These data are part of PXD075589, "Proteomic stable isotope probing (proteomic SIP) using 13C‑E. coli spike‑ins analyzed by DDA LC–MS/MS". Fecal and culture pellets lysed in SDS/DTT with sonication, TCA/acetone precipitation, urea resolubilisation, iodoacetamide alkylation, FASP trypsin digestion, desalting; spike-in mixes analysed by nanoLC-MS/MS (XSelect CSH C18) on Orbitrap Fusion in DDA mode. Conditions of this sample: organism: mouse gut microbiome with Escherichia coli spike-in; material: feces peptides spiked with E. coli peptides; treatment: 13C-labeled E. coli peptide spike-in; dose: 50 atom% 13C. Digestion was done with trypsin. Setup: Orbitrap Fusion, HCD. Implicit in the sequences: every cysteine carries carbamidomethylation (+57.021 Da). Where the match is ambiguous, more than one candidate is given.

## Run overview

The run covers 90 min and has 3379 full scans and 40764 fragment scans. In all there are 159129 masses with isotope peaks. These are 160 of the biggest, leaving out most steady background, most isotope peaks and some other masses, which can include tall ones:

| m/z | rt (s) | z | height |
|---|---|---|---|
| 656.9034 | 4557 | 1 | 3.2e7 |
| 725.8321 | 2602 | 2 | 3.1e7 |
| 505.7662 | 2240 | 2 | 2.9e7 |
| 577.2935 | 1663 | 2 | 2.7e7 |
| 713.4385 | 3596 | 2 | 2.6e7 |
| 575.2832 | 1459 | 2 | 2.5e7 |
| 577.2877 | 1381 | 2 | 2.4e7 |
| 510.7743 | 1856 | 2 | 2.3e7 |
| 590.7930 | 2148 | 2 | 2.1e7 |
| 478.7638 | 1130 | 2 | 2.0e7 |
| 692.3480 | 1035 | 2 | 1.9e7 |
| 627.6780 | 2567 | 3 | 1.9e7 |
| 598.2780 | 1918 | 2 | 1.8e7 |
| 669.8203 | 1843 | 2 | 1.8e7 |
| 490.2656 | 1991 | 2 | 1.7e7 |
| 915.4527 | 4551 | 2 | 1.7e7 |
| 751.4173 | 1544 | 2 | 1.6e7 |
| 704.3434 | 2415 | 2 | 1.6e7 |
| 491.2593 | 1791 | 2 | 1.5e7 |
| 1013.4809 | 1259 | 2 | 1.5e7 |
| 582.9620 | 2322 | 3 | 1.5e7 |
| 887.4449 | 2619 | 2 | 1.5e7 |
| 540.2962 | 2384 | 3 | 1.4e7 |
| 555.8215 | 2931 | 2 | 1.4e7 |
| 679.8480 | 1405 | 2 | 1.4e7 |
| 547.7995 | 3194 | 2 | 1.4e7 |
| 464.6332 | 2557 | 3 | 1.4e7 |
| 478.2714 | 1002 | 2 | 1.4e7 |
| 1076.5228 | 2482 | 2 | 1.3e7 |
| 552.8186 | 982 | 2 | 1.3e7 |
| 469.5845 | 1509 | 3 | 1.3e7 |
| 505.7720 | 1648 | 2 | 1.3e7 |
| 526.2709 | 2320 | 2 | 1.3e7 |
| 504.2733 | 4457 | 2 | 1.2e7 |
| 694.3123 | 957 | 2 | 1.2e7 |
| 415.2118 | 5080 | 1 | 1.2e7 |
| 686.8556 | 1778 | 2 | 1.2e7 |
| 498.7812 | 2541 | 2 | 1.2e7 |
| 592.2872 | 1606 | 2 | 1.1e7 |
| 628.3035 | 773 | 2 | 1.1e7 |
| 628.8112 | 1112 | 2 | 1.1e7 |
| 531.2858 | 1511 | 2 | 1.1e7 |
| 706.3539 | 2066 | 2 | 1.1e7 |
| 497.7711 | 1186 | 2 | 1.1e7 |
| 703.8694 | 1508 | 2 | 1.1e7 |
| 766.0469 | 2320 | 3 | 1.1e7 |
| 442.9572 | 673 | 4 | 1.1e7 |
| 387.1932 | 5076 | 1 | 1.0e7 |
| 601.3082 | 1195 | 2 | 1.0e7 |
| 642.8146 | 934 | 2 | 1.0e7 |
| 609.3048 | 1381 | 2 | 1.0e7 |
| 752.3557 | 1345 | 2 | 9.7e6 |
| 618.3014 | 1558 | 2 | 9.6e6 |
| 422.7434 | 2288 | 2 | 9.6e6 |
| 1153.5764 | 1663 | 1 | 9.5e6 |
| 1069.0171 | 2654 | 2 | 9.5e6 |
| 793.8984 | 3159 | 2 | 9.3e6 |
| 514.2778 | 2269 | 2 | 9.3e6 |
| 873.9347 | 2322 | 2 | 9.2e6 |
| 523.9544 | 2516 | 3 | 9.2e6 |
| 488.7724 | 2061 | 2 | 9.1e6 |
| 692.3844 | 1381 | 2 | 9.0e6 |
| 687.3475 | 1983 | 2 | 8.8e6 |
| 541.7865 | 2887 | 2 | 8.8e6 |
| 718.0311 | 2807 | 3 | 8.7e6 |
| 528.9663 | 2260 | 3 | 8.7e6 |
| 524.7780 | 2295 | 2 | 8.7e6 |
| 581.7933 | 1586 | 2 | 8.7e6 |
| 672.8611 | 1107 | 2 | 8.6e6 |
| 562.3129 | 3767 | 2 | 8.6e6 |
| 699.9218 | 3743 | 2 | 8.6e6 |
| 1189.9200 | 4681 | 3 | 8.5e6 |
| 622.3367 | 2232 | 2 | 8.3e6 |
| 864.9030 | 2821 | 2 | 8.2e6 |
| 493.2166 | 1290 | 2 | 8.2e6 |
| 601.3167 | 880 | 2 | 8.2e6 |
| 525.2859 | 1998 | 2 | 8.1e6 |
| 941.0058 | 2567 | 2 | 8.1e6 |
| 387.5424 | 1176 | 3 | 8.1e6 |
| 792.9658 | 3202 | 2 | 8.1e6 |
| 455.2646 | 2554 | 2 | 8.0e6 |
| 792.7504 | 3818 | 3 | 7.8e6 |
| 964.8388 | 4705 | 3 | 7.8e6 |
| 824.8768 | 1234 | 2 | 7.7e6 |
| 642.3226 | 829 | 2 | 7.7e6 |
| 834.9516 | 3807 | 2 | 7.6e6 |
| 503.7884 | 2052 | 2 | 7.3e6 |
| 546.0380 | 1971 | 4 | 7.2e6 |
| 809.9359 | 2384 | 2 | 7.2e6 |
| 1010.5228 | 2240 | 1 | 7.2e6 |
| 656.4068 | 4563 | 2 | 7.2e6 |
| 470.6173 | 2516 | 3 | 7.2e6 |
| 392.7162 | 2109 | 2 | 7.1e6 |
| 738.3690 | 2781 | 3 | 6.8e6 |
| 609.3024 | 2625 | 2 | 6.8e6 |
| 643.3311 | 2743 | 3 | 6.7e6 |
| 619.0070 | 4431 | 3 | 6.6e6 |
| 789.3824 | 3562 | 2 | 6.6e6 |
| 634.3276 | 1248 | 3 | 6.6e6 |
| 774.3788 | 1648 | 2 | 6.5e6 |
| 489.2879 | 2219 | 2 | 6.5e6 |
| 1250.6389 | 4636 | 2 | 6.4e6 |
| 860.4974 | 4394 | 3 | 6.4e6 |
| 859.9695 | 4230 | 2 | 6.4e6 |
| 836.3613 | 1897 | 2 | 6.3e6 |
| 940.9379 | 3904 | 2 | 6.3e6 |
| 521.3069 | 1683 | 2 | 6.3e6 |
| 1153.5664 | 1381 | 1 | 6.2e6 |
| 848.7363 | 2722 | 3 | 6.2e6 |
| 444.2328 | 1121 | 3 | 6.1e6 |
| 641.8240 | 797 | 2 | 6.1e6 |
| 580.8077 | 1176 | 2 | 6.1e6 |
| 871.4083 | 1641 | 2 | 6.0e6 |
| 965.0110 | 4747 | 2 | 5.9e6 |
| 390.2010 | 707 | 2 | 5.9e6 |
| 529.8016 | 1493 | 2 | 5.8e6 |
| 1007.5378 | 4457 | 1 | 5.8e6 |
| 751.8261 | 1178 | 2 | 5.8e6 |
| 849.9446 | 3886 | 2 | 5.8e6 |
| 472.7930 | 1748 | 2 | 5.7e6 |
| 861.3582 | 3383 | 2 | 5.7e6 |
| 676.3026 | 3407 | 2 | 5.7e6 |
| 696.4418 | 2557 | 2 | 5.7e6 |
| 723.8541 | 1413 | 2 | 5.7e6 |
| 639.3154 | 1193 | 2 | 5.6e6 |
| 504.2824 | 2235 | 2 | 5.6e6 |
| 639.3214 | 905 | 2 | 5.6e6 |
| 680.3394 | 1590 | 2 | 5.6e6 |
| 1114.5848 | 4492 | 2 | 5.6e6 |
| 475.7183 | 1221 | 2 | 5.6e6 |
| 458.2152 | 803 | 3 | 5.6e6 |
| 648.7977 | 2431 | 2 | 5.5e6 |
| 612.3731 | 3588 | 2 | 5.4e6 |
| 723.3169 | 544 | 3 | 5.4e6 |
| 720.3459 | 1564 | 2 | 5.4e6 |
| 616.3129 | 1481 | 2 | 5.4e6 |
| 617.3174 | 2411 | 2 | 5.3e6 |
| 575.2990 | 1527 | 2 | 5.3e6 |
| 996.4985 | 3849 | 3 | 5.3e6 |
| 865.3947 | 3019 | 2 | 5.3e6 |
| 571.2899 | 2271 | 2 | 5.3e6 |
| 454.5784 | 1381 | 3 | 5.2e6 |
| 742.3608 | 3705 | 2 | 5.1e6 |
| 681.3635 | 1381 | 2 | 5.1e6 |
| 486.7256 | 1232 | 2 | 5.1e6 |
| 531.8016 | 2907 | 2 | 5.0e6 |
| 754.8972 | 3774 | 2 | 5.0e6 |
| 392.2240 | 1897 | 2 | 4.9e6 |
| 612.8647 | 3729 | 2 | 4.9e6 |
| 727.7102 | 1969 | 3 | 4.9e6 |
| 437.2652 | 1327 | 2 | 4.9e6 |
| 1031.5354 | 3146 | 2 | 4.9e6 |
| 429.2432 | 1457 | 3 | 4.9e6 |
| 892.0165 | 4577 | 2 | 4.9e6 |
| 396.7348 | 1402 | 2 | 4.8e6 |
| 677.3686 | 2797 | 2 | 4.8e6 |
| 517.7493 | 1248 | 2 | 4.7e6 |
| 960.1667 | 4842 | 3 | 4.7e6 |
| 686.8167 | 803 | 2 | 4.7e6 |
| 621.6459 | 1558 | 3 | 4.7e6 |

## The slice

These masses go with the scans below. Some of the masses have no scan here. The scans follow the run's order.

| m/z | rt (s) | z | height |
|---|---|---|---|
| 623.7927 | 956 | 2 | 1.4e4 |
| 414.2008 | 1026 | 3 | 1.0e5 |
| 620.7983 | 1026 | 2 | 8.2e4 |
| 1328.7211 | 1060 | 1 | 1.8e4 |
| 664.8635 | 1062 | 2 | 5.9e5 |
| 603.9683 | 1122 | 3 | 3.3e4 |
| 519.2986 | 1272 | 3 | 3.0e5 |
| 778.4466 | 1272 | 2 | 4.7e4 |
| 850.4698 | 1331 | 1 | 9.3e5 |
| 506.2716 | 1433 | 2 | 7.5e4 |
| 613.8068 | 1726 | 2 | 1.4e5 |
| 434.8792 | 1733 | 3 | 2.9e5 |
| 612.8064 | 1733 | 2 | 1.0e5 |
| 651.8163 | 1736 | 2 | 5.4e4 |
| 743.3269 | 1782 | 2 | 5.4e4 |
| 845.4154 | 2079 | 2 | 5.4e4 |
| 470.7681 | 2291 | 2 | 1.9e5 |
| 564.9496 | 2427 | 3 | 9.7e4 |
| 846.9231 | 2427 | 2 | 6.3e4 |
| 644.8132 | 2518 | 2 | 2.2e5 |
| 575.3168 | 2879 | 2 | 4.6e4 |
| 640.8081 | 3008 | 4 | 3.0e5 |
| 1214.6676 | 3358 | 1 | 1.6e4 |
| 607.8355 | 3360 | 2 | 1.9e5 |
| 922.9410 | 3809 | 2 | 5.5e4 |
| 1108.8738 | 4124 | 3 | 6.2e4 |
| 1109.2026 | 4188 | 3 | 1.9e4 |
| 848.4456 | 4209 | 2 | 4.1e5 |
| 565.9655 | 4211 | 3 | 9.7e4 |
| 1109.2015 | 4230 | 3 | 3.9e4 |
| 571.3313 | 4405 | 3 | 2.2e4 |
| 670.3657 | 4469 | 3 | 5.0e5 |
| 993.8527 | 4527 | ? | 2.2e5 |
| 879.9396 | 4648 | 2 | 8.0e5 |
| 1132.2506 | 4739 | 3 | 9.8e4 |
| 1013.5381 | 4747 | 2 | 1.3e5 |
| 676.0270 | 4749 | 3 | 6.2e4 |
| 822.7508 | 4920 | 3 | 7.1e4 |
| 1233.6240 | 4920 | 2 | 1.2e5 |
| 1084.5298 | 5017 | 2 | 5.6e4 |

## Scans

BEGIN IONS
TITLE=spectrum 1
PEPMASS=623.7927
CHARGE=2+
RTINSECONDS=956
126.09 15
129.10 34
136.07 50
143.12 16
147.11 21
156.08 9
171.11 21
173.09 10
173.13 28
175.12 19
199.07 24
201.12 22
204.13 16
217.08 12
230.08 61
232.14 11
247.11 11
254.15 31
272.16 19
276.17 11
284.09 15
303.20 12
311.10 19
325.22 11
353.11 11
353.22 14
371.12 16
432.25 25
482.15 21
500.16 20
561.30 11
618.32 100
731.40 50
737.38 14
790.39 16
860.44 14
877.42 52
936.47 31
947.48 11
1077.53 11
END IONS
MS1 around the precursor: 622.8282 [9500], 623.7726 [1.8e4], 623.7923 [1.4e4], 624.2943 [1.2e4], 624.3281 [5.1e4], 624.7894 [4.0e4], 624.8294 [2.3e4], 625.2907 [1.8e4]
Explained peaks: y1 +K at 147.11; y7 at 737.38; y9 +AQ at 936.47; b2 +YM(+15.99) at 311.10; y1-H2O at 129.10; y2-NH3 at 201.12; b2-CH4SO at 247.11; Imm-Y at 136.07
Peptide: YM(+15.99)AQGAVEYAK
ID confidence: strong, 90%

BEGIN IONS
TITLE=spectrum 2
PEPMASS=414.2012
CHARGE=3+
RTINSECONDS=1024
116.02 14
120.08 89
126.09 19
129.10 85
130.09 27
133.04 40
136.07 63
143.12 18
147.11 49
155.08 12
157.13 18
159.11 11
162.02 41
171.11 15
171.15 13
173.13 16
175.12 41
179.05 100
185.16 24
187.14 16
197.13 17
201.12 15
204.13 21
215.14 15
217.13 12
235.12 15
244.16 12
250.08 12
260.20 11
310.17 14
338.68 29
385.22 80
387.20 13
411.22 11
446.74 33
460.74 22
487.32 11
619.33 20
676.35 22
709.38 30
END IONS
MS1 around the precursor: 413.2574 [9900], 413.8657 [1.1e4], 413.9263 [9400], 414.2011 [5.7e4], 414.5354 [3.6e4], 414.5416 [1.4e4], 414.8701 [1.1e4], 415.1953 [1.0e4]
Explained peaks: y1 +C at 179.05; y2 +A at 250.08; b3 +IRD at 385.22; b5 +PH at 619.33; b6 +G at 676.35; b6++ at 338.68; b7++ +P at 387.20; b8++ +F at 460.74; Imm-F at 120.08; Imm-C(cam) at 133.04
Peptide: IRDPHGPFAAC
ID confidence: very strong, 99%

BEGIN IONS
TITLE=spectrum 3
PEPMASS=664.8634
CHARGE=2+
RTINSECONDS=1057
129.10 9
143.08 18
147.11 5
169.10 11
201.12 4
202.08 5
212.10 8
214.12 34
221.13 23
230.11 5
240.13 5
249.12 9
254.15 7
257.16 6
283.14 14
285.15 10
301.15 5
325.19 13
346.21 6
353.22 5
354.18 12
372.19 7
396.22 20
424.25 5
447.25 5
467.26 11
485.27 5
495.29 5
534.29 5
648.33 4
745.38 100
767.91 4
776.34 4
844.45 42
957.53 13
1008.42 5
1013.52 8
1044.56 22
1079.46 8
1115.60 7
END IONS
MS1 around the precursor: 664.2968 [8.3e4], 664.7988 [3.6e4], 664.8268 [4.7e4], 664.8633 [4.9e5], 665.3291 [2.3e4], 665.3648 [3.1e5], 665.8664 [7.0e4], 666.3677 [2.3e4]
Explained peaks: y1 +K at 147.11; y4 +GAA at 346.21; y5 +T at 447.25; y6 +S at 534.29; y7 +N at 648.33; y8 +P at 745.38; y9 +V at 844.45; y10 +I at 957.53; y11 +S at 1044.56; y12 +A at 1115.60; b2 +AA at 143.08; b3 +A at 214.12; b4 +A at 285.15; b5 +S at 372.19; b6 +I at 485.27; y1-H2O at 129.10; y2-NH3 at 201.12; b5-H2O at 354.18; b6-H2O at 467.26; a4 at 257.16; int(NS) at 202.08; int(PN) at 212.10; int(AAS) at 230.11; int(AAAS) at 301.15; int(IVPN) at 424.25
Peptide: AAAASIVPNSTGAAK
ID confidence: very strong, 99%

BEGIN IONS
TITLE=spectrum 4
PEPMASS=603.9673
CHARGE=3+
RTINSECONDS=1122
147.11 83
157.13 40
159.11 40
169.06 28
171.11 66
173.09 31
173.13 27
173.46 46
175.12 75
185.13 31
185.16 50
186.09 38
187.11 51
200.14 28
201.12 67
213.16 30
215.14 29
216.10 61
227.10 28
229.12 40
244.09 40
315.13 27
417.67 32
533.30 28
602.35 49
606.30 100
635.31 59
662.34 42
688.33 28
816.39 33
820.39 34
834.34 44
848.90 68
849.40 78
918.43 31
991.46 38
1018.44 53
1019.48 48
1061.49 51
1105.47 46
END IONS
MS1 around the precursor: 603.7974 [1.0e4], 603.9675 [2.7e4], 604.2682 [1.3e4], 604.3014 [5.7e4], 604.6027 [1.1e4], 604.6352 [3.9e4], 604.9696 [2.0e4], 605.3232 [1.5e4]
Explained peaks: no assignments
Peptide: no reliable match

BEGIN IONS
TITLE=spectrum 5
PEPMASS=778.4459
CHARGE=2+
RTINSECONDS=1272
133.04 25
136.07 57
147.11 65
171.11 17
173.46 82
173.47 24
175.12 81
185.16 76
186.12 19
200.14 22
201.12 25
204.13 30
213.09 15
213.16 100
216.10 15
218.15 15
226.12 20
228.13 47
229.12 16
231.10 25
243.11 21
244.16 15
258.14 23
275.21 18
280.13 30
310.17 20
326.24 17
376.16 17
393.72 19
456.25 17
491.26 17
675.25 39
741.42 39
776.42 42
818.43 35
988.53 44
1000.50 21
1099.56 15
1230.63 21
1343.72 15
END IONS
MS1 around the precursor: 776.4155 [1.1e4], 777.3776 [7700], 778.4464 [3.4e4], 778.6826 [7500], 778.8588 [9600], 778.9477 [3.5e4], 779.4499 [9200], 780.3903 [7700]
Explained peaks: y1 +K at 147.11; y2 +K at 275.21; y8 at 818.43; y10 +GL at 988.53; y12 +NQ at 1230.63; y13 +I at 1343.72; b2 +IV at 213.16; b3 +I at 326.24; y11-NH3 at 1099.56; a2 at 185.16; int(GLG) at 228.13
Peptide: IVINQGLGAATQDKK
ID confidence: strong, 90%

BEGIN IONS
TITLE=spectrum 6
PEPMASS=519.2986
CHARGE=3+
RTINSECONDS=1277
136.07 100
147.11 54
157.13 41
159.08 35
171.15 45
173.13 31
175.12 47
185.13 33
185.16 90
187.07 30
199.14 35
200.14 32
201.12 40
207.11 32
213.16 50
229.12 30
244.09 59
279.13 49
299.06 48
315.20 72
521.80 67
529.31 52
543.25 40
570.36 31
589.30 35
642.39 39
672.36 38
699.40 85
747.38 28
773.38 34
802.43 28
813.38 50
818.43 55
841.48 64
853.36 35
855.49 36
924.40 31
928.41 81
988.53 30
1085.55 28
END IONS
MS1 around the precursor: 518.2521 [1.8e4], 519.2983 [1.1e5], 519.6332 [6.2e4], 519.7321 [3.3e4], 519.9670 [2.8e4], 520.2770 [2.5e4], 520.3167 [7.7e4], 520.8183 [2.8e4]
Same neutral mass as scan 5, at another charge and at about the same time. Shared peaks include scan 5's b2, y1, y8 and y10.
Explained peaks: y1 +K at 147.11; y8 at 818.43; y10 +GL at 988.53; y13++ +INQ at 672.36; b2 +IV at 213.16; a2 at 185.16
Peptide: IVINQGLGAATQDKK
ID confidence: strong, 90%

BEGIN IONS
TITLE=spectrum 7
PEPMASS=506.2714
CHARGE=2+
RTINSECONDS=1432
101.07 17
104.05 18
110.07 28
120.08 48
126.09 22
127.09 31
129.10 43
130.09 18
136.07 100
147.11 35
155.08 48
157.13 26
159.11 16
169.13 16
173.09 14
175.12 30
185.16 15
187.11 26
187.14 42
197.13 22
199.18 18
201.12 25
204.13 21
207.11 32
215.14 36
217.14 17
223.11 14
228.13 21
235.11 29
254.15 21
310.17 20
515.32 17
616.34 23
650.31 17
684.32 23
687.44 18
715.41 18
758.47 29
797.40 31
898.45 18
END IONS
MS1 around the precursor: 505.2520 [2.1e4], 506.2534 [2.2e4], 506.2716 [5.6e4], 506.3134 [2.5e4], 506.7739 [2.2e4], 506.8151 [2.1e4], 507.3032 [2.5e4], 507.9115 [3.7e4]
Explained peaks: no assignments
Peptide: unassigned

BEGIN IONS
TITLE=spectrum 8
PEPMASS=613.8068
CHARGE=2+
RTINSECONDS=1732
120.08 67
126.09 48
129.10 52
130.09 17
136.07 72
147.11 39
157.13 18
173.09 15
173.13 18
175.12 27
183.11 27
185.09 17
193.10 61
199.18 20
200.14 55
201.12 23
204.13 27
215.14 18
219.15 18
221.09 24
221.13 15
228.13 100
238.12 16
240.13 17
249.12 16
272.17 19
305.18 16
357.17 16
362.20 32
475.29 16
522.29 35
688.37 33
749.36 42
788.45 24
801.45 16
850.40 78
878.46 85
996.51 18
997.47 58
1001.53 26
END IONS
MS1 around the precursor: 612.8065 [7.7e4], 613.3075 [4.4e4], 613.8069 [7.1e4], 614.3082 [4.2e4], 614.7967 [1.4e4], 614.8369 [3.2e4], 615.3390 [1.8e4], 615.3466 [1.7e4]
Explained peaks: y1 +K at 147.11; y2 +G at 204.13; y3 +T at 305.18; y4 +G at 362.20; y5 +L at 475.29; y7 +CN at 749.36; y8 +T at 850.40; y9 +F at 997.47; b3 +AGV at 228.13; y1-H2O at 129.10; y1-NH3 at 130.09; a3 at 200.14; int(FT-CO) at 221.13; int(FT) at 249.12; Imm-F at 120.08
Peptide: AGVFTCNLGTGK as its M+2 isotope
ID confidence: strong, 90%

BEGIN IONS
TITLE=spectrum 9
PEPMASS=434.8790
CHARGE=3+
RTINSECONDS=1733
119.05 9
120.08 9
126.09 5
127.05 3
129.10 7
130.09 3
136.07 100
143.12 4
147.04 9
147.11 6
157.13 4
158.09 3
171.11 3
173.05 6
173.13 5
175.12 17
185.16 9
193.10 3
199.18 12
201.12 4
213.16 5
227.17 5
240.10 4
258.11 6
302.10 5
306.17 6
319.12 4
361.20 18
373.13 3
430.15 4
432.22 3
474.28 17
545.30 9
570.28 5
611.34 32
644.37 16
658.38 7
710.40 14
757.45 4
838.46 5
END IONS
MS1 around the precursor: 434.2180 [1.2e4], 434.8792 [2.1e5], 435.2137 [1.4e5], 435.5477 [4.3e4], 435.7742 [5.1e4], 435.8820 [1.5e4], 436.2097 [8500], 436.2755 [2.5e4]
Explained peaks: y1 +R at 175.12; y2 +W at 361.20; y3 +I at 474.28; y4 +H at 611.34; y4++ at 306.17; y5 +V at 710.40; y6 +Q at 838.46; y9++ +GDE at 570.28; y1-NH3 at 158.09; a2 at 193.10; int(GD) at 173.05; int(EQ-H2O) at 240.10; int(EQ) at 258.11; int(GDE) at 302.10; int(DEQ) at 373.13; int(GDEQ) at 430.15; Imm-Y at 136.07
Peptide: YGDEQVHIWR
ID confidence: very strong, 99%

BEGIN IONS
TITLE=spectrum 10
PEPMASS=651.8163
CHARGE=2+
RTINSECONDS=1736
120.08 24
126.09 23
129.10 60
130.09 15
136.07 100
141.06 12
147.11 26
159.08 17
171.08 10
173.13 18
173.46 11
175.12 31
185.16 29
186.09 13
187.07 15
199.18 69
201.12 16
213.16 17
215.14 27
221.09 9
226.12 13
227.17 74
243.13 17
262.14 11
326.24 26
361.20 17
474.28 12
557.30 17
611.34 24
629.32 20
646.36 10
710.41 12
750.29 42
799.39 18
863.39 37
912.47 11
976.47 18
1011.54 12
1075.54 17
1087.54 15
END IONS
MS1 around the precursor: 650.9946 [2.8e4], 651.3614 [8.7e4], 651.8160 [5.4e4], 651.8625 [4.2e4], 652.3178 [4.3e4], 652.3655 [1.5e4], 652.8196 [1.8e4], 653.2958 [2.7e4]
Same neutral mass as scan 9, in a different charge state and at about the same time. The peaks in common include that scan's y1, y2, y3, y4 and y5.
Explained peaks: y1 +R at 175.12; y2 +W at 361.20; y3 +I at 474.28; y4 +H at 611.34; y5 +V at 710.41; b2 +YG at 221.09; Imm-Y at 136.07
Peptide: YGDEQVHIWR
ID confidence: very strong, 99%

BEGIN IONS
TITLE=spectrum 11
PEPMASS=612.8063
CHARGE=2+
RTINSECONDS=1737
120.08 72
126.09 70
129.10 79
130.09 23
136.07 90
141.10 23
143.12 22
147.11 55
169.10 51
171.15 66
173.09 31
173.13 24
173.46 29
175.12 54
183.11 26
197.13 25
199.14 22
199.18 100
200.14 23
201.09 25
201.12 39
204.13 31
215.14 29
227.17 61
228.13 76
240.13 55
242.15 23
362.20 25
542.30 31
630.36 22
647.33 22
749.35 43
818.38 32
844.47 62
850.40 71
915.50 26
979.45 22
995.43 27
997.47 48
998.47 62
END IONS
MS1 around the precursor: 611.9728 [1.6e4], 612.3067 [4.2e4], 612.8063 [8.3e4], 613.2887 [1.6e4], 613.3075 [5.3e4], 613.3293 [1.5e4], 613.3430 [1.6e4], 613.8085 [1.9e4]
Explained peaks: y1 +K at 147.11; y2 +G at 204.13; y4 +GT at 362.20; y7 +CNL at 749.35; y8 +T at 850.40; y9 +F at 997.47; b3 +AGV at 228.13; y1-H2O at 129.10; y1-NH3 at 130.09; y9-H2O at 979.45; a3 at 200.14; Imm-F at 120.08
Peptide: AGVFTCNLGTGK
ID confidence: very strong, 99%

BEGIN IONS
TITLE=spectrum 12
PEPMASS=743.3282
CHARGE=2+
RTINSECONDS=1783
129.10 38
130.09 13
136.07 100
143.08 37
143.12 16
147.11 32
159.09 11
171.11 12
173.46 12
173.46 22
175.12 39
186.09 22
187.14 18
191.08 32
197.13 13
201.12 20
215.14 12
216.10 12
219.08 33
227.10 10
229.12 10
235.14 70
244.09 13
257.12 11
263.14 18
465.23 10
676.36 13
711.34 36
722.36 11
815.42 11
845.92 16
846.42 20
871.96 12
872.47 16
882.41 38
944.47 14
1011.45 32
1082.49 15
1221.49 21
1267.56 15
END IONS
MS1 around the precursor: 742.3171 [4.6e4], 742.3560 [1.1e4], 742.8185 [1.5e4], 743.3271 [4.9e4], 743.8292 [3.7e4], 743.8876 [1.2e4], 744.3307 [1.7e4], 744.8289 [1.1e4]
Explained peaks: y1 +R at 175.12; y5 at 711.34; y7 +GN at 882.41; y8 +E at 1011.45; y9 +A at 1082.49; y11 +AN at 1267.56; b2 +SM at 219.08; a2 at 191.08; int(ANA) at 257.12; Imm-Y at 136.07
Peptide: SMANAEGNPYFER
ID confidence: very strong, 99%

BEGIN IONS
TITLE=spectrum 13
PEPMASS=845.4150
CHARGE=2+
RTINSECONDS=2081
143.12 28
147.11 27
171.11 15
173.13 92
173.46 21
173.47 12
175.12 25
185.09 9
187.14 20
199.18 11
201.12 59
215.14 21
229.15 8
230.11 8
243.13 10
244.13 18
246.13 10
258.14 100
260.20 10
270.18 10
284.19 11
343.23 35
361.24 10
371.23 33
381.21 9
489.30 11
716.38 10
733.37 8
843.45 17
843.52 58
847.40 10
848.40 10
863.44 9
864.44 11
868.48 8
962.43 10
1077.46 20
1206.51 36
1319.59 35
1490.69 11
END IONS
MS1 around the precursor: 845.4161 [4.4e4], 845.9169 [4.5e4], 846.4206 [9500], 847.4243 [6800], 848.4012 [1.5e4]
Explained peaks: y1 +K at 147.11; y2 +I at 260.20; y3 +T at 361.24; y4 +Q at 489.30; y6 +ED at 733.37; y7 +D at 848.40; y8 +N at 962.43; y9 +D at 1077.46; y10 +E at 1206.51; y11 +I at 1319.59; b2 +TV at 201.12; b3 +G at 258.14; b4 +I at 371.23; y3-H2O at 343.23; a2 at 173.13; int(GI-CO) at 143.12; int(GI) at 171.11; int(TI-CO) at 187.14; int(TI) at 215.14; int(QT) at 230.11; int(IE) at 243.13; int(VGI) at 270.18; int(GII) at 284.19
Peptide: TVGIIEDNDEDQTIK
ID confidence: very strong, 99%

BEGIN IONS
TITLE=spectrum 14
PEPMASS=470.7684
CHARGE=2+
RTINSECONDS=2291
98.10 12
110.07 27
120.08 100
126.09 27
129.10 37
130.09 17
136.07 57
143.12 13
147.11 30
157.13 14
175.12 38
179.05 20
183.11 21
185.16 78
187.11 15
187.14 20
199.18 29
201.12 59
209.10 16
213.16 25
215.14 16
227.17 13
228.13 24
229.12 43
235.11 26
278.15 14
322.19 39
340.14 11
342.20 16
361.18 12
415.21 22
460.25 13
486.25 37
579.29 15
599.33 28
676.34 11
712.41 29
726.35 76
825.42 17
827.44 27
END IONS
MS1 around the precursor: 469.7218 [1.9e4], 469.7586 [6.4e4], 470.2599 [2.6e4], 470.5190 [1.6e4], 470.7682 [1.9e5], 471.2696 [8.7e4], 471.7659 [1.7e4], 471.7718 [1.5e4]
Explained peaks: y1 +K at 147.11; y2 +M at 278.15; y3 +H at 415.21; y4 +A at 486.25; y5 +I at 599.33; y6 +L at 712.41; y7 +D at 827.44; b2 +LD at 229.12; b3 +L at 342.20; y1-H2O at 129.10; y1-NH3 at 130.09; a2 at 201.12; int(IAH) at 322.19; int(AHM) at 340.14; Imm-H at 110.07
Peptide: LDLIAHMK
ID confidence: very strong, 99%

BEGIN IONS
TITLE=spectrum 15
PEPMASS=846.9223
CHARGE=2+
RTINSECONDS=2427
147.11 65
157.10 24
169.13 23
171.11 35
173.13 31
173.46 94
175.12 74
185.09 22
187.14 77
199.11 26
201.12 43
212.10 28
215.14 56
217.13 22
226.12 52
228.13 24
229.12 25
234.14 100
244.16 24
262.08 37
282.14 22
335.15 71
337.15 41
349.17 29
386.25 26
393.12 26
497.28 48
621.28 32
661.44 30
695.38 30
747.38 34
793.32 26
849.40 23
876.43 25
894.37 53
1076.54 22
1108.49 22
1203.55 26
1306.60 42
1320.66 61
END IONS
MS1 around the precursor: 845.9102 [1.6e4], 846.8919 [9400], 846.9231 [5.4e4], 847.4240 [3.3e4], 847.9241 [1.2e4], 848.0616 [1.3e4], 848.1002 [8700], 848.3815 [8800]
Explained peaks: y1 +K at 147.11; y2 +S at 234.14; y3 +D at 349.17; y7 at 747.38; y8 +E at 876.43; y10 +TV at 1076.54; y12 +PF at 1320.66
Peptide: EDKPFTVEGVEIDSK
ID confidence: very strong, 99%

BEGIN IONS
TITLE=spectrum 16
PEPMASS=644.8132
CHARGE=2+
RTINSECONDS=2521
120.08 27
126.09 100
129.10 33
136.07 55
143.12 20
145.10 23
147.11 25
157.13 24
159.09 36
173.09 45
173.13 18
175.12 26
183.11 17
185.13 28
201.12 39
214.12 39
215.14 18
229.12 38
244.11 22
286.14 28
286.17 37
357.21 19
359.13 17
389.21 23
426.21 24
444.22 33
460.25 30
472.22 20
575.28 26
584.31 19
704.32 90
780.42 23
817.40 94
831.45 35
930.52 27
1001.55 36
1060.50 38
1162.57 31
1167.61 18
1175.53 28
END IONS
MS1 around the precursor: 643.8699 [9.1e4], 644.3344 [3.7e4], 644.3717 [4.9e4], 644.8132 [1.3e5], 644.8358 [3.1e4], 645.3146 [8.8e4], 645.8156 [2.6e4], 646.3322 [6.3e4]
Explained peaks: y1 +R at 175.12; y4 +GEV at 460.25; y5 +D at 575.28; y6 +E at 704.32; y7 +I at 817.40; y9 +GW at 1060.50; y10 +D at 1175.53; b2 +ID at 229.12; b3 +G at 286.14; b4 +W at 472.22; a2 at 201.12; a4 at 444.22; int(DGW) at 359.13; Imm-W at 159.09
Peptide: IDGWIEDGEVR
ID confidence: very strong, 99%

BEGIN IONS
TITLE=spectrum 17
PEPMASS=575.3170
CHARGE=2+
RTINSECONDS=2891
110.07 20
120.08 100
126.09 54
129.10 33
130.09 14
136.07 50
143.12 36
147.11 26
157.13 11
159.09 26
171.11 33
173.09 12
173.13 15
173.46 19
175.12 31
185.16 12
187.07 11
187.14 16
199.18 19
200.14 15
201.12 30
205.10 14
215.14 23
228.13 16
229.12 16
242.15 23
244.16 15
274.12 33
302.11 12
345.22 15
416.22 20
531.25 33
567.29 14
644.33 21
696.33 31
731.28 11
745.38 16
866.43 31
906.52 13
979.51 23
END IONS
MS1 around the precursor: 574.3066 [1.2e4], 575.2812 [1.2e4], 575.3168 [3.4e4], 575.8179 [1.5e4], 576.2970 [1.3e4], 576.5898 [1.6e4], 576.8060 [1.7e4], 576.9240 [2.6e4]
Explained peaks: y1 +R at 175.12; y5 at 567.29; y6 +E at 696.33; y8 +GI at 866.43; y9 +L at 979.51; b2 +AV at 171.11; a2 at 143.12; Imm-F at 120.08
Peptide: AVLGIEFGSTR
ID confidence: very strong, 99%

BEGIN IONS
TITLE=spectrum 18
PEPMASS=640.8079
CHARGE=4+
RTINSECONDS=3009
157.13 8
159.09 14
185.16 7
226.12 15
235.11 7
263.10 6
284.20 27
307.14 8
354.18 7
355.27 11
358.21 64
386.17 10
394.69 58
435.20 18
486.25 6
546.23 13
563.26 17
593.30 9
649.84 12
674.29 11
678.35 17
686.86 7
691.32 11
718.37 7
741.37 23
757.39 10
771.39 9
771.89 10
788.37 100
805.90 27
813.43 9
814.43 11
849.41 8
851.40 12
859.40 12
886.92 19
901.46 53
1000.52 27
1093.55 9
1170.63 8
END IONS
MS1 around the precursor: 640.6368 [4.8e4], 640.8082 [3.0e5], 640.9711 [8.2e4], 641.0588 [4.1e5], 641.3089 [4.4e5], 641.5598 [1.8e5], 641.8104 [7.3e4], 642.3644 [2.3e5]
Explained peaks: no assignments
Peptide: unassigned

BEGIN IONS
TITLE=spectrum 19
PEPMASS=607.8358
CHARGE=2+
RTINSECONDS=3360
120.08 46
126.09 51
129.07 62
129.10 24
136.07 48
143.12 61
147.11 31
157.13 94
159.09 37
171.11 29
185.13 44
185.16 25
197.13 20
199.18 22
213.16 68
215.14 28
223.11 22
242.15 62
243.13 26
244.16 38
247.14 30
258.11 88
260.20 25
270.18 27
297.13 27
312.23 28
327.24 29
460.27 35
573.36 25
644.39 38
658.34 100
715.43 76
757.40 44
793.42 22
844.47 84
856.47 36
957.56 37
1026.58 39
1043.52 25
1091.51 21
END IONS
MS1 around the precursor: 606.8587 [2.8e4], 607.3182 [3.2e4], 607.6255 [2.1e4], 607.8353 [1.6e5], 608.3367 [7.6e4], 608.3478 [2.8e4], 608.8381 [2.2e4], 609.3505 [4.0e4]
Explained peaks: y1 +K at 147.11; y2 +L at 260.20; y4 +AE at 460.27; y5 +I at 573.36; y6 +A at 644.39; y7 +A at 715.43; y8 +E at 844.47; y9 +L at 957.56; b2 +GA at 129.07; b3 +E at 258.11; y1-H2O at 129.10
Peptide: GAELEAAIAELK
ID confidence: very strong, 99%

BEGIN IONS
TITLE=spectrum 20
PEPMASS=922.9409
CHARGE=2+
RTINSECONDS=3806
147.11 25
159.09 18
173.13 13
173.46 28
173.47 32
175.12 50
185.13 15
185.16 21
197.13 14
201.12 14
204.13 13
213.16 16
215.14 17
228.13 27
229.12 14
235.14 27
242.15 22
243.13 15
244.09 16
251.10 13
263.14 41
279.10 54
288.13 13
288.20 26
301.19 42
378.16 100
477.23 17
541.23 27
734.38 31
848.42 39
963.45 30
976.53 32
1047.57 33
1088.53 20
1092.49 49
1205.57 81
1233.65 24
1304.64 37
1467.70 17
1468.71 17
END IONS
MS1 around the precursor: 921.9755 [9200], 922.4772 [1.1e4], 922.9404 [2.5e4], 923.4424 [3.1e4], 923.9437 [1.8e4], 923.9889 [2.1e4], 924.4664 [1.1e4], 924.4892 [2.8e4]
Explained peaks: y1 +R at 175.12; y2 +I at 288.20; y6 at 734.38; y7 +N at 848.42; y8 +D at 963.45; y9 +E at 1092.49; y10 +L at 1205.57; y11 +V at 1304.64; y12 +Y at 1467.70; b2 +YD at 279.10; b3 +V at 378.16; b4 +Y at 541.23; a2 at 251.10; int(VL-CO) at 185.16; int(VL) at 213.16; int(LE-CO) at 215.14; int(VY-CO) at 235.14; int(LE) at 243.13; int(VY) at 263.14; int(DVYV) at 477.23; y12 M+1 at 1468.71
Peptide: YDVYVLEDNPYGEIR
ID confidence: very strong, 99%

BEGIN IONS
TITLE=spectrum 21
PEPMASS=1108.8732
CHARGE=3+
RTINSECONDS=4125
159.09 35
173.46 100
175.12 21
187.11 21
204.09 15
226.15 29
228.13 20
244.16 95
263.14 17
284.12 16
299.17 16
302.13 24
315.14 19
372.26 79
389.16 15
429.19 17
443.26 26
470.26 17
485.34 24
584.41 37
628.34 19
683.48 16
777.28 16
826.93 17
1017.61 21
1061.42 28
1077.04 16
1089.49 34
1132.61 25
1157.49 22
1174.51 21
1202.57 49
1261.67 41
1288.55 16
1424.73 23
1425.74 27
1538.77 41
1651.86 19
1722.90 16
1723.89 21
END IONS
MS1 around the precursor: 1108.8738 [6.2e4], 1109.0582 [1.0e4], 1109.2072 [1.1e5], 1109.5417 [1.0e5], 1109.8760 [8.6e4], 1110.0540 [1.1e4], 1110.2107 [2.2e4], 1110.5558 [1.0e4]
Explained peaks: y2 +PK at 244.16; y3 +K at 372.26; y4 +I at 485.34; y5 +V at 584.41; y6 +V at 683.48; y9 +NGY at 1017.61; y11 +ED at 1261.67; y12 +Y at 1424.73; y13 +N at 1538.77; y14 +L at 1651.86; y15 +A at 1722.90; b2 +VS at 187.11; b3 +D at 302.13; b4 +S at 389.16; b7 +CNN at 777.28; b10 +GNL at 1061.42; b11 +I at 1174.51; b12 +N at 1288.55; y2-H2O at 226.15; b3-H2O at 284.12; b11-NH3 at 1157.49; int(NL) at 228.13; int(YV) at 263.14; int(ALN) at 299.17; int(WQ) at 315.14; int(NWQ) at 429.19; Imm-W at 159.09; y12 M+1 at 1425.74; y15 M+1 at 1723.89
Peptide: VSDSCNNGNLINWQALNYEDNGYVVIKPK
ID confidence: very strong, 99%

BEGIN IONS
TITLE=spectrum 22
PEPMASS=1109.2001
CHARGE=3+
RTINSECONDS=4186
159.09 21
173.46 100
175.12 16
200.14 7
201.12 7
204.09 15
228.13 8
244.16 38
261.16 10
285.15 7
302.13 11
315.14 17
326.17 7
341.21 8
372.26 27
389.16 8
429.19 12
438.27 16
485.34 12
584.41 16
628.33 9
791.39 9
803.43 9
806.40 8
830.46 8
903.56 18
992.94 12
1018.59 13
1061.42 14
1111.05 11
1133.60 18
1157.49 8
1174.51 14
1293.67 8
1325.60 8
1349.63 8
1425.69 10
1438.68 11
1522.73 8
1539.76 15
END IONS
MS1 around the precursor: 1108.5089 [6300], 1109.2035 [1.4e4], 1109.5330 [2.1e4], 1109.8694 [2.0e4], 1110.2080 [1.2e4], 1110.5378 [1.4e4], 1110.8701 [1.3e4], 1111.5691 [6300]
Relative to scan 21, this peptide measures about 0.98 Da heavier. Recurring here: that scan's b3, b4, b10, b11, y2, y3, y4 and y5. Moved by the same mass: that scan's y9 to 1018.59, y13 to 1539.76.
Explained peaks: y2 +PK at 244.16; y3 +K at 372.26; y4 +I at 485.34; y5 +V at 584.41; y8 +GYV at 903.56; y9 +N(+0.98) at 1018.59; y13 at 1539.76; b3 +VSD at 302.13; b4 +S at 389.16; b10 at 1061.42; b11 +I at 1174.51; y13-NH3 at 1522.73; b11-NH3 at 1157.49; int(GNL) at 285.15; int(NLI) at 341.21; int(NWQ) at 429.19; Imm-W at 159.09
Peptide: VSDSCNNGNLINWQALNYEDN(+0.98)GYVVIKPK
ID confidence: strong, 90%

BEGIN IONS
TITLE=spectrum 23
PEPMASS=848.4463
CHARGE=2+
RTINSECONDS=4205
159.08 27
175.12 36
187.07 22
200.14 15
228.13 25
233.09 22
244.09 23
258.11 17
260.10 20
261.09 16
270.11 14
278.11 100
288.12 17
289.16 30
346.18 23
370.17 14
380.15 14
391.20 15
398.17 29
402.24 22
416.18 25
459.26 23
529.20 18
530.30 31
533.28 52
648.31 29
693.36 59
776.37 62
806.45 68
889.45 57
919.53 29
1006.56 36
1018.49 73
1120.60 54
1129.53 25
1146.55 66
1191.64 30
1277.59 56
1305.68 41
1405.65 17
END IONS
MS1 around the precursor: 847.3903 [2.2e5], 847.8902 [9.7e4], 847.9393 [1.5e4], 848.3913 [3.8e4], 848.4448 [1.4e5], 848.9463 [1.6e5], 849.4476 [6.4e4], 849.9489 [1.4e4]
Explained peaks: y1 +R at 175.12; y3 +NG at 346.18; y4 +L at 459.26; y5 +A at 530.30; y6 +Y at 693.36; y7 +I at 806.45; y8 +I at 919.53; y9 +S at 1006.56; y10 +N at 1120.60; y11 +A at 1191.64; y12 +N at 1305.68; b2 +YN at 278.11; b3 +L at 391.20; b2-H2O at 260.10; b2-NH3 at 261.09; int(NL-CO) at 200.14; int(NL) at 228.13
Peptide: YNLNANSIIYALNGR
ID confidence: very strong, 99%

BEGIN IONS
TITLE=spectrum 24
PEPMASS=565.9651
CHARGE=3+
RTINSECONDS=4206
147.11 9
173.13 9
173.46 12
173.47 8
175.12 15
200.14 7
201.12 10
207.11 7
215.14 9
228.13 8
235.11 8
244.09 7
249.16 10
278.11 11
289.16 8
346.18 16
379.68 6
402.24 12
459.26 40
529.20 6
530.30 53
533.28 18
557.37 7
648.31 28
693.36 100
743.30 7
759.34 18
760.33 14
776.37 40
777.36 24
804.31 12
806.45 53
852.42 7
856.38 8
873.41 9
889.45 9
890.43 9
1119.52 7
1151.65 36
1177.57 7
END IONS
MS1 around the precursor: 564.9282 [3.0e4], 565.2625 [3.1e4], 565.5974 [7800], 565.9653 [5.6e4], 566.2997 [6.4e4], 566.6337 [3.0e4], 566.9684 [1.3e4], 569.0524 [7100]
The same neutral mass as scan 23, at another charge and at about the same time. Shared peaks include that scan's b2, y1, y3, y4, y5, y6 and y7.
Explained peaks: y1 +R at 175.12; y3 +NG at 346.18; y4 +L at 459.26; y5 +A at 530.30; y6 +Y at 693.36; y7 +I at 806.45; b2 +YN at 278.11; b8 at 890.43; b7-H2O at 759.34; b8-NH3 at 873.41; int(SI-CO) at 173.13; int(NL-CO) at 200.14; int(SI) at 201.12; int(YA-CO) at 207.11; int(NL) at 228.13; int(YA) at 235.11
Peptide: YNLNANSIIYALNGR
ID confidence: very strong, 99%

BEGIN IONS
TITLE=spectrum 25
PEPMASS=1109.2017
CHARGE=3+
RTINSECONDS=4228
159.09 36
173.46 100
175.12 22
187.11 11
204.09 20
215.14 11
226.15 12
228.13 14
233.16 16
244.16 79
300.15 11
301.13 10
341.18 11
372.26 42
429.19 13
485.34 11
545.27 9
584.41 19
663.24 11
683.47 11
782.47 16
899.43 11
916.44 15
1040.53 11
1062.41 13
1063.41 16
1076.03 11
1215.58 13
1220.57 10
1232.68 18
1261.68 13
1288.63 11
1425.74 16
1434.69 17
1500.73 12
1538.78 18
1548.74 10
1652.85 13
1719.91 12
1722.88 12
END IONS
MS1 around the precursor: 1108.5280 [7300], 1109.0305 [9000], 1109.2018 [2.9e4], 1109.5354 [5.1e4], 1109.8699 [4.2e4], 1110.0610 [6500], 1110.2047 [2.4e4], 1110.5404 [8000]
The same precursor as scan 22. A modification may sit on another residue here, which would move the fragments between the two sites. The peaks in common include that scan's y2, y3, y4 and y5.
Explained peaks: y2 +PK at 244.16; y3 +K at 372.26; y4 +I at 485.34; y5 +V at 584.41; y6 +V at 683.47; y11 at 1261.68; y13 +NY at 1538.78; y15 +AL at 1722.88; y18++ +NWQ at 1076.03; b2 +VS at 187.11; b6 at 663.24; b10 at 1062.41; y2-H2O at 226.15; int(NWQ) at 429.19; Imm-W at 159.09; b10 M+1 at 1063.41
Peptide: VSDSCNN(+0.98)GNLINWQALNYEDNGYVVIKPK
ID confidence: moderate, 75%
Competing matches: VSDSCNNGN(+0.98)LINWQALNYEDNGYVVIKPK - very weak, 10%

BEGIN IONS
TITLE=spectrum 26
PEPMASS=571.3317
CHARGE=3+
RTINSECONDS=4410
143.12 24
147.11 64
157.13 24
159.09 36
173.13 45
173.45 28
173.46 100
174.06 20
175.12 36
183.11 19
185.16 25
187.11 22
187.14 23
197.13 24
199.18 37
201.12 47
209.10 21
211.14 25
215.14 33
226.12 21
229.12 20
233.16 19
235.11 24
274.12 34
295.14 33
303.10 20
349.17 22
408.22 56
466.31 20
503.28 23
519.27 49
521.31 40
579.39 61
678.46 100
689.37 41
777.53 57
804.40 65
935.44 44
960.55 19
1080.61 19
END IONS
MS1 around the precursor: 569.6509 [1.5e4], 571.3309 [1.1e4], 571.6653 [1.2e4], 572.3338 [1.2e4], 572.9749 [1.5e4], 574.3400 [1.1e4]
Explained peaks: y1 +K at 147.11; y3 +SD at 349.17; y5 +GL at 519.27; y7 +GI at 689.37; y8 +D at 804.40; y9 +M at 935.44; b4 at 466.31; b5 +L at 579.39; b6 +V at 678.46; b7 +V at 777.53; b10 +MDG at 1080.61
Peptide: RPVILVVMDGIGLSDK
ID confidence: very strong, 99%

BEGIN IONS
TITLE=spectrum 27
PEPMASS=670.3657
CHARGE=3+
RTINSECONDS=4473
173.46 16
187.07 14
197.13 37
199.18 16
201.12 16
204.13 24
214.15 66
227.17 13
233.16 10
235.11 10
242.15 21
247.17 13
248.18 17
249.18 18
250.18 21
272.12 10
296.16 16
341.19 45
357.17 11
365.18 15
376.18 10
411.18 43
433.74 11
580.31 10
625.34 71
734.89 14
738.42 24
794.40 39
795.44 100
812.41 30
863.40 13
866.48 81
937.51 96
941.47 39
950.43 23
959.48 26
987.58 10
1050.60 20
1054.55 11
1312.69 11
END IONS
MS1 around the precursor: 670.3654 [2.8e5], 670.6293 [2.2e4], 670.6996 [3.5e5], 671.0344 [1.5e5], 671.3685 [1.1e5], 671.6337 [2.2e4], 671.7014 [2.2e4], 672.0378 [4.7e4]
Explained peaks: y2 +GK at 204.13; y3 +H at 341.19; y6 +GNI at 625.34; y7 +I at 738.42; y8 +G at 795.44; y9 +A at 866.48; y9++ at 433.74; y10 +A at 937.51; y11 +L at 1050.60; y13 +DF at 1312.69; y15++ +GV at 734.89; b3 +AAV at 242.15; b9 at 812.41; b10 +F at 959.48; b7-H2O at 580.31; b9-H2O at 794.40; b10-H2O at 941.47; b11-H2O at 1054.55; a3 at 214.15; int(AD) at 187.07; int(GVD) at 272.12; int(AVAD) at 357.17; int(DFL) at 376.18
Peptide: AAVADLGVDFLAAGIGNIHGK
ID confidence: very strong, 99%

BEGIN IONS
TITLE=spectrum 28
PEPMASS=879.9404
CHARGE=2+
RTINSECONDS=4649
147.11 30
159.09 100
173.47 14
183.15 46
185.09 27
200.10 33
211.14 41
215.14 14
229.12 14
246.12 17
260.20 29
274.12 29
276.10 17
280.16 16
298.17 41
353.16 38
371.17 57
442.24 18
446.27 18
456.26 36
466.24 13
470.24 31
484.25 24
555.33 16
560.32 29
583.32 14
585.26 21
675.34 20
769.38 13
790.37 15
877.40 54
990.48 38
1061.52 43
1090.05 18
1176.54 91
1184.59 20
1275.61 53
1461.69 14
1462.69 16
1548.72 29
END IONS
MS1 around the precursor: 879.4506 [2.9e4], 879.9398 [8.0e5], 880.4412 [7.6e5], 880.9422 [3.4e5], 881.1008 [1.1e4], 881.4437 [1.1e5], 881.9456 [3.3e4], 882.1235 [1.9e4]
Explained peaks: y1 +K at 147.11; y2 +L at 260.20; y3 +W at 446.27; y4 +N at 560.32; y5 +D at 675.34; y6 +D at 790.37; y7 +S at 877.40; y8 +L at 990.48; y9 +A at 1061.52; y10 +D at 1176.54; y11 +V at 1275.61; y12 +W at 1461.69; y13 +S at 1548.72; b2 +LP at 211.14; b3 +S at 298.17; b4 +W at 484.25; b5 +V at 583.32; b7 +DA at 769.38; b3-H2O at 280.16; b4-H2O at 466.24; a2 at 183.15; a4 at 456.26; a5 at 555.33; int(PS) at 185.09; int(SW-CO) at 246.12; int(SW) at 274.12; int(PSW-H2O) at 353.16; int(PSW) at 371.17; int(PSWV) at 470.24; int(PSWVD) at 585.26; Imm-W at 159.09; y12 M+1 at 1462.69
Peptide: LPSWVDALSDDNWLK
ID confidence: very strong, 99%

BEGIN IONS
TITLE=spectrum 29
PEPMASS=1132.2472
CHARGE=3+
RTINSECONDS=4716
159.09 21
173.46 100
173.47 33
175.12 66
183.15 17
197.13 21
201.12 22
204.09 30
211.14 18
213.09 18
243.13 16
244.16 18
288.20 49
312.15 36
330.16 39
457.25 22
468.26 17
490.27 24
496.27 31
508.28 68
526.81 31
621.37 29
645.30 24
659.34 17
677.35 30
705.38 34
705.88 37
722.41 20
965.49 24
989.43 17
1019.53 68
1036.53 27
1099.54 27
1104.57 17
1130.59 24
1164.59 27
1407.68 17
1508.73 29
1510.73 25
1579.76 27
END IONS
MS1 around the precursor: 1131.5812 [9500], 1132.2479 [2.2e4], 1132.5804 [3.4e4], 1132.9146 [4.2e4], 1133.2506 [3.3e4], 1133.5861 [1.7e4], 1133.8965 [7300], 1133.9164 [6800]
Explained peaks: y1 +R at 175.12; y2 +I at 288.20; y4 +GY at 508.28; y5 +I at 621.37; y6 +T at 722.41; y8 +NE at 965.49; y9 +A at 1036.53; y10 +Q at 1164.59; y12 +NE at 1407.68; y13 +T at 1508.73; y14 +A at 1579.76; b3 +ETV at 330.16; b6 +IAY at 677.35; y4-H2O at 490.27; y6-NH3 at 705.38; b2-H2O at 213.09; b3-H2O at 312.15; b5-H2O at 496.27; b6-H2O at 659.34; int(PI-CO) at 183.15; int(TV) at 201.12; int(PI) at 211.14; int(PIWA) at 468.26; Imm-W at 159.09
Peptide: ETVIAYEPIWAIGTGLTATNEQANETIGYIR
ID confidence: strong, 90%

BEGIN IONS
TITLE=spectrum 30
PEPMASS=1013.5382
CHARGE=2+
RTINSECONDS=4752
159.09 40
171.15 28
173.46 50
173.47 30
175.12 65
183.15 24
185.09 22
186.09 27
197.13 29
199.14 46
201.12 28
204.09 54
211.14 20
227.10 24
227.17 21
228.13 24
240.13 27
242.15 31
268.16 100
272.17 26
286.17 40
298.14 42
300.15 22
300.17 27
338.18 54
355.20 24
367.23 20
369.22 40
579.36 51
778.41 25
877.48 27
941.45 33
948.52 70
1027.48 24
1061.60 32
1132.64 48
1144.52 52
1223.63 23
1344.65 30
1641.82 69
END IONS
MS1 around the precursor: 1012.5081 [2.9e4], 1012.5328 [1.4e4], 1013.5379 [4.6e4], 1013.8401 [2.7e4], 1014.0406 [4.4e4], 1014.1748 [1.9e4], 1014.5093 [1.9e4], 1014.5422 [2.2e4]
Explained peaks: y1 +R at 175.12; y2 +Y at 338.18; y8 at 1027.48; y11 +GLF at 1344.65; y14 +PSI at 1641.82; b2 +VV at 199.14; b3 +S at 286.17; b3-H2O at 268.16; b4-H2O at 367.23; a2 at 171.15; int(PSIG) at 355.20
Peptide: VVSVPSIGLFFLQDADYR
ID confidence: strong, 90%

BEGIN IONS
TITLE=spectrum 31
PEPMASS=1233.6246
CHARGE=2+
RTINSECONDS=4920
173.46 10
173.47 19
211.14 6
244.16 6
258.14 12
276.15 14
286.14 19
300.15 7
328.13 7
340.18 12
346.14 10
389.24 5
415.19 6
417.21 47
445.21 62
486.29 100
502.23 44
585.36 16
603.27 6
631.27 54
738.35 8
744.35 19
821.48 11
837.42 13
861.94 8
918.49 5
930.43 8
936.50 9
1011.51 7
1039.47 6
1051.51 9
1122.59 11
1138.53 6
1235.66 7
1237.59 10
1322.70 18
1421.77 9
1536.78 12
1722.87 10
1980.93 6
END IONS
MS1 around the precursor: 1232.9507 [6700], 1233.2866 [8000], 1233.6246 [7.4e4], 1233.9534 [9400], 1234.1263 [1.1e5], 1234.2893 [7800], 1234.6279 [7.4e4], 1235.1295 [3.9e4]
Explained peaks: y2 +EK at 276.15; y3 +L at 389.24; y4 +P at 486.29; y5 +V at 585.36; y7 +HV at 821.48; y9 +WD at 1122.59; y10 +L at 1235.66; y11 +S at 1322.70; y12 +V at 1421.77; y13 +D at 1536.78; y14 +W at 1722.87; y14++ at 861.94; y15++ +I at 918.49; y17++ +GE at 1011.51; b3 +(-17.03)-QSF at 346.14; b4 +V at 445.21; b5 +G at 502.23; b6 +E at 631.27; b7 +I at 744.35; b8 +W at 930.43; b17 at 1980.93; y2-H2O at 258.14; b3-H2O at 328.13; a4 at 417.21; a6 at 603.27; int(PL) at 211.14; int(VGE) at 286.14; int(GEI) at 300.15; int(PLE) at 340.18; int(IWD) at 415.19
Peptide: (-17.03)-QSFVGEIWDVSLWDHVVPLEK
ID confidence: very strong, 99%

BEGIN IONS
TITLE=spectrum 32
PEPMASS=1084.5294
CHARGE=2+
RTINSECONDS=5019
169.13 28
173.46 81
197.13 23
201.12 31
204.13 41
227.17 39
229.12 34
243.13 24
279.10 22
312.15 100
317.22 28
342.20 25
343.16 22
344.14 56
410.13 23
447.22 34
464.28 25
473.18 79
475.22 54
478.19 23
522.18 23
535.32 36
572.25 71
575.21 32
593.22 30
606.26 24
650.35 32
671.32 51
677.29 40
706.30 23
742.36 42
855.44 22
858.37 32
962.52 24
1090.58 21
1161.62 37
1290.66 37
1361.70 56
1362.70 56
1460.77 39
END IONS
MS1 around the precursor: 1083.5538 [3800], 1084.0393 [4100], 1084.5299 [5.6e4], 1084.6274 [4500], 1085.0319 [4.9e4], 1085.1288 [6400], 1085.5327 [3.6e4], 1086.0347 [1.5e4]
Explained peaks: y7 at 858.37; b3 +DDI at 344.14; b4 +E at 473.18; b5 +V at 572.25; b6 +V at 671.32; b7 +A at 742.36; b8 +I at 855.44; int(PVD) at 312.15; int(IEV) at 342.20; int(IND) at 343.16; int(DYM) at 410.13; int(PVDY) at 475.22; int(PVDYM) at 606.26; int(PVDYMA) at 677.29
Peptide: DDIEVVAINDLLPVDYMAY
ID confidence: strong, 90%

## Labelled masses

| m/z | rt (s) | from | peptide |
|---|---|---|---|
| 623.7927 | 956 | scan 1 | YM(+15.99)AQGAVEYAK |
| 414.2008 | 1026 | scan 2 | IRDPHGPFAAC |
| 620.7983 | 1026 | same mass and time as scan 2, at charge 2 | IRDPHGPFAAC |
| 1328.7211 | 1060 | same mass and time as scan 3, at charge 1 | AAAASIVPNSTGAAK |
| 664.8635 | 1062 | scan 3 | AAAASIVPNSTGAAK |
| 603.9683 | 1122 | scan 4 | unlabelled |
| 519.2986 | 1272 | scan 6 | IVINQGLGAATQDKK |
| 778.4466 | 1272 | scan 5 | IVINQGLGAATQDKK |
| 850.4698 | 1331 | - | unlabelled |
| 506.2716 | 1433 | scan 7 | unlabelled |
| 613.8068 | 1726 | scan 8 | AGVFTCNLGTGK as its M+2 isotope |
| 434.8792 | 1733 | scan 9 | YGDEQVHIWR |
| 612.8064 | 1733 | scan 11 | AGVFTCNLGTGK |
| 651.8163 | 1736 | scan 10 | YGDEQVHIWR |
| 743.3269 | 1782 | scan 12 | SMANAEGNPYFER |
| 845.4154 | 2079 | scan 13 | TVGIIEDNDEDQTIK |
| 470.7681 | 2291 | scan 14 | LDLIAHMK |
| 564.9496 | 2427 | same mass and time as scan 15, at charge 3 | EDKPFTVEGVEIDSK |
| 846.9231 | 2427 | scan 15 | EDKPFTVEGVEIDSK |
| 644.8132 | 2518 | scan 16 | IDGWIEDGEVR |
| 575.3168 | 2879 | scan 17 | AVLGIEFGSTR |
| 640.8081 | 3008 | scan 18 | unlabelled |
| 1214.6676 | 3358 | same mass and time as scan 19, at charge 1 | GAELEAAIAELK |
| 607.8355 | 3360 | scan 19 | GAELEAAIAELK |
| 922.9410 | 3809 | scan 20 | YDVYVLEDNPYGEIR |
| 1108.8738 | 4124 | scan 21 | VSDSCNNGNLINWQALNYEDNGYVVIKPK |
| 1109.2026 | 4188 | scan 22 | VSDSCNNGNLINWQALNYEDN(+0.98)GYVVIKPK |
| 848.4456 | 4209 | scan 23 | YNLNANSIIYALNGR |
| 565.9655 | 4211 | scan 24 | YNLNANSIIYALNGR |
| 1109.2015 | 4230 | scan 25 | VSDSCNN(+0.98)GNLINWQALNYEDNGYVVIKPK (uncertain) |
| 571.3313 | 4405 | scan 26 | RPVILVVMDGIGLSDK |
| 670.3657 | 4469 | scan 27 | AAVADLGVDFLAAGIGNIHGK |
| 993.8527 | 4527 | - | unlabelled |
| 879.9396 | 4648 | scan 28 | LPSWVDALSDDNWLK |
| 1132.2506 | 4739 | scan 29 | ETVIAYEPIWAIGTGLTATNEQANETIGYIR |
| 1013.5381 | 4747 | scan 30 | VVSVPSIGLFFLQDADYR |
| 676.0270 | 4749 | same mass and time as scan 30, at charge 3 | VVSVPSIGLFFLQDADYR |
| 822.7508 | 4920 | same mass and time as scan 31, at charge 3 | (-17.03)-QSFVGEIWDVSLWDHVVPLEK |
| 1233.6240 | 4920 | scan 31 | (-17.03)-QSFVGEIWDVSLWDHVVPLEK |
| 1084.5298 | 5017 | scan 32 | DDIEVVAINDLLPVDYMAY |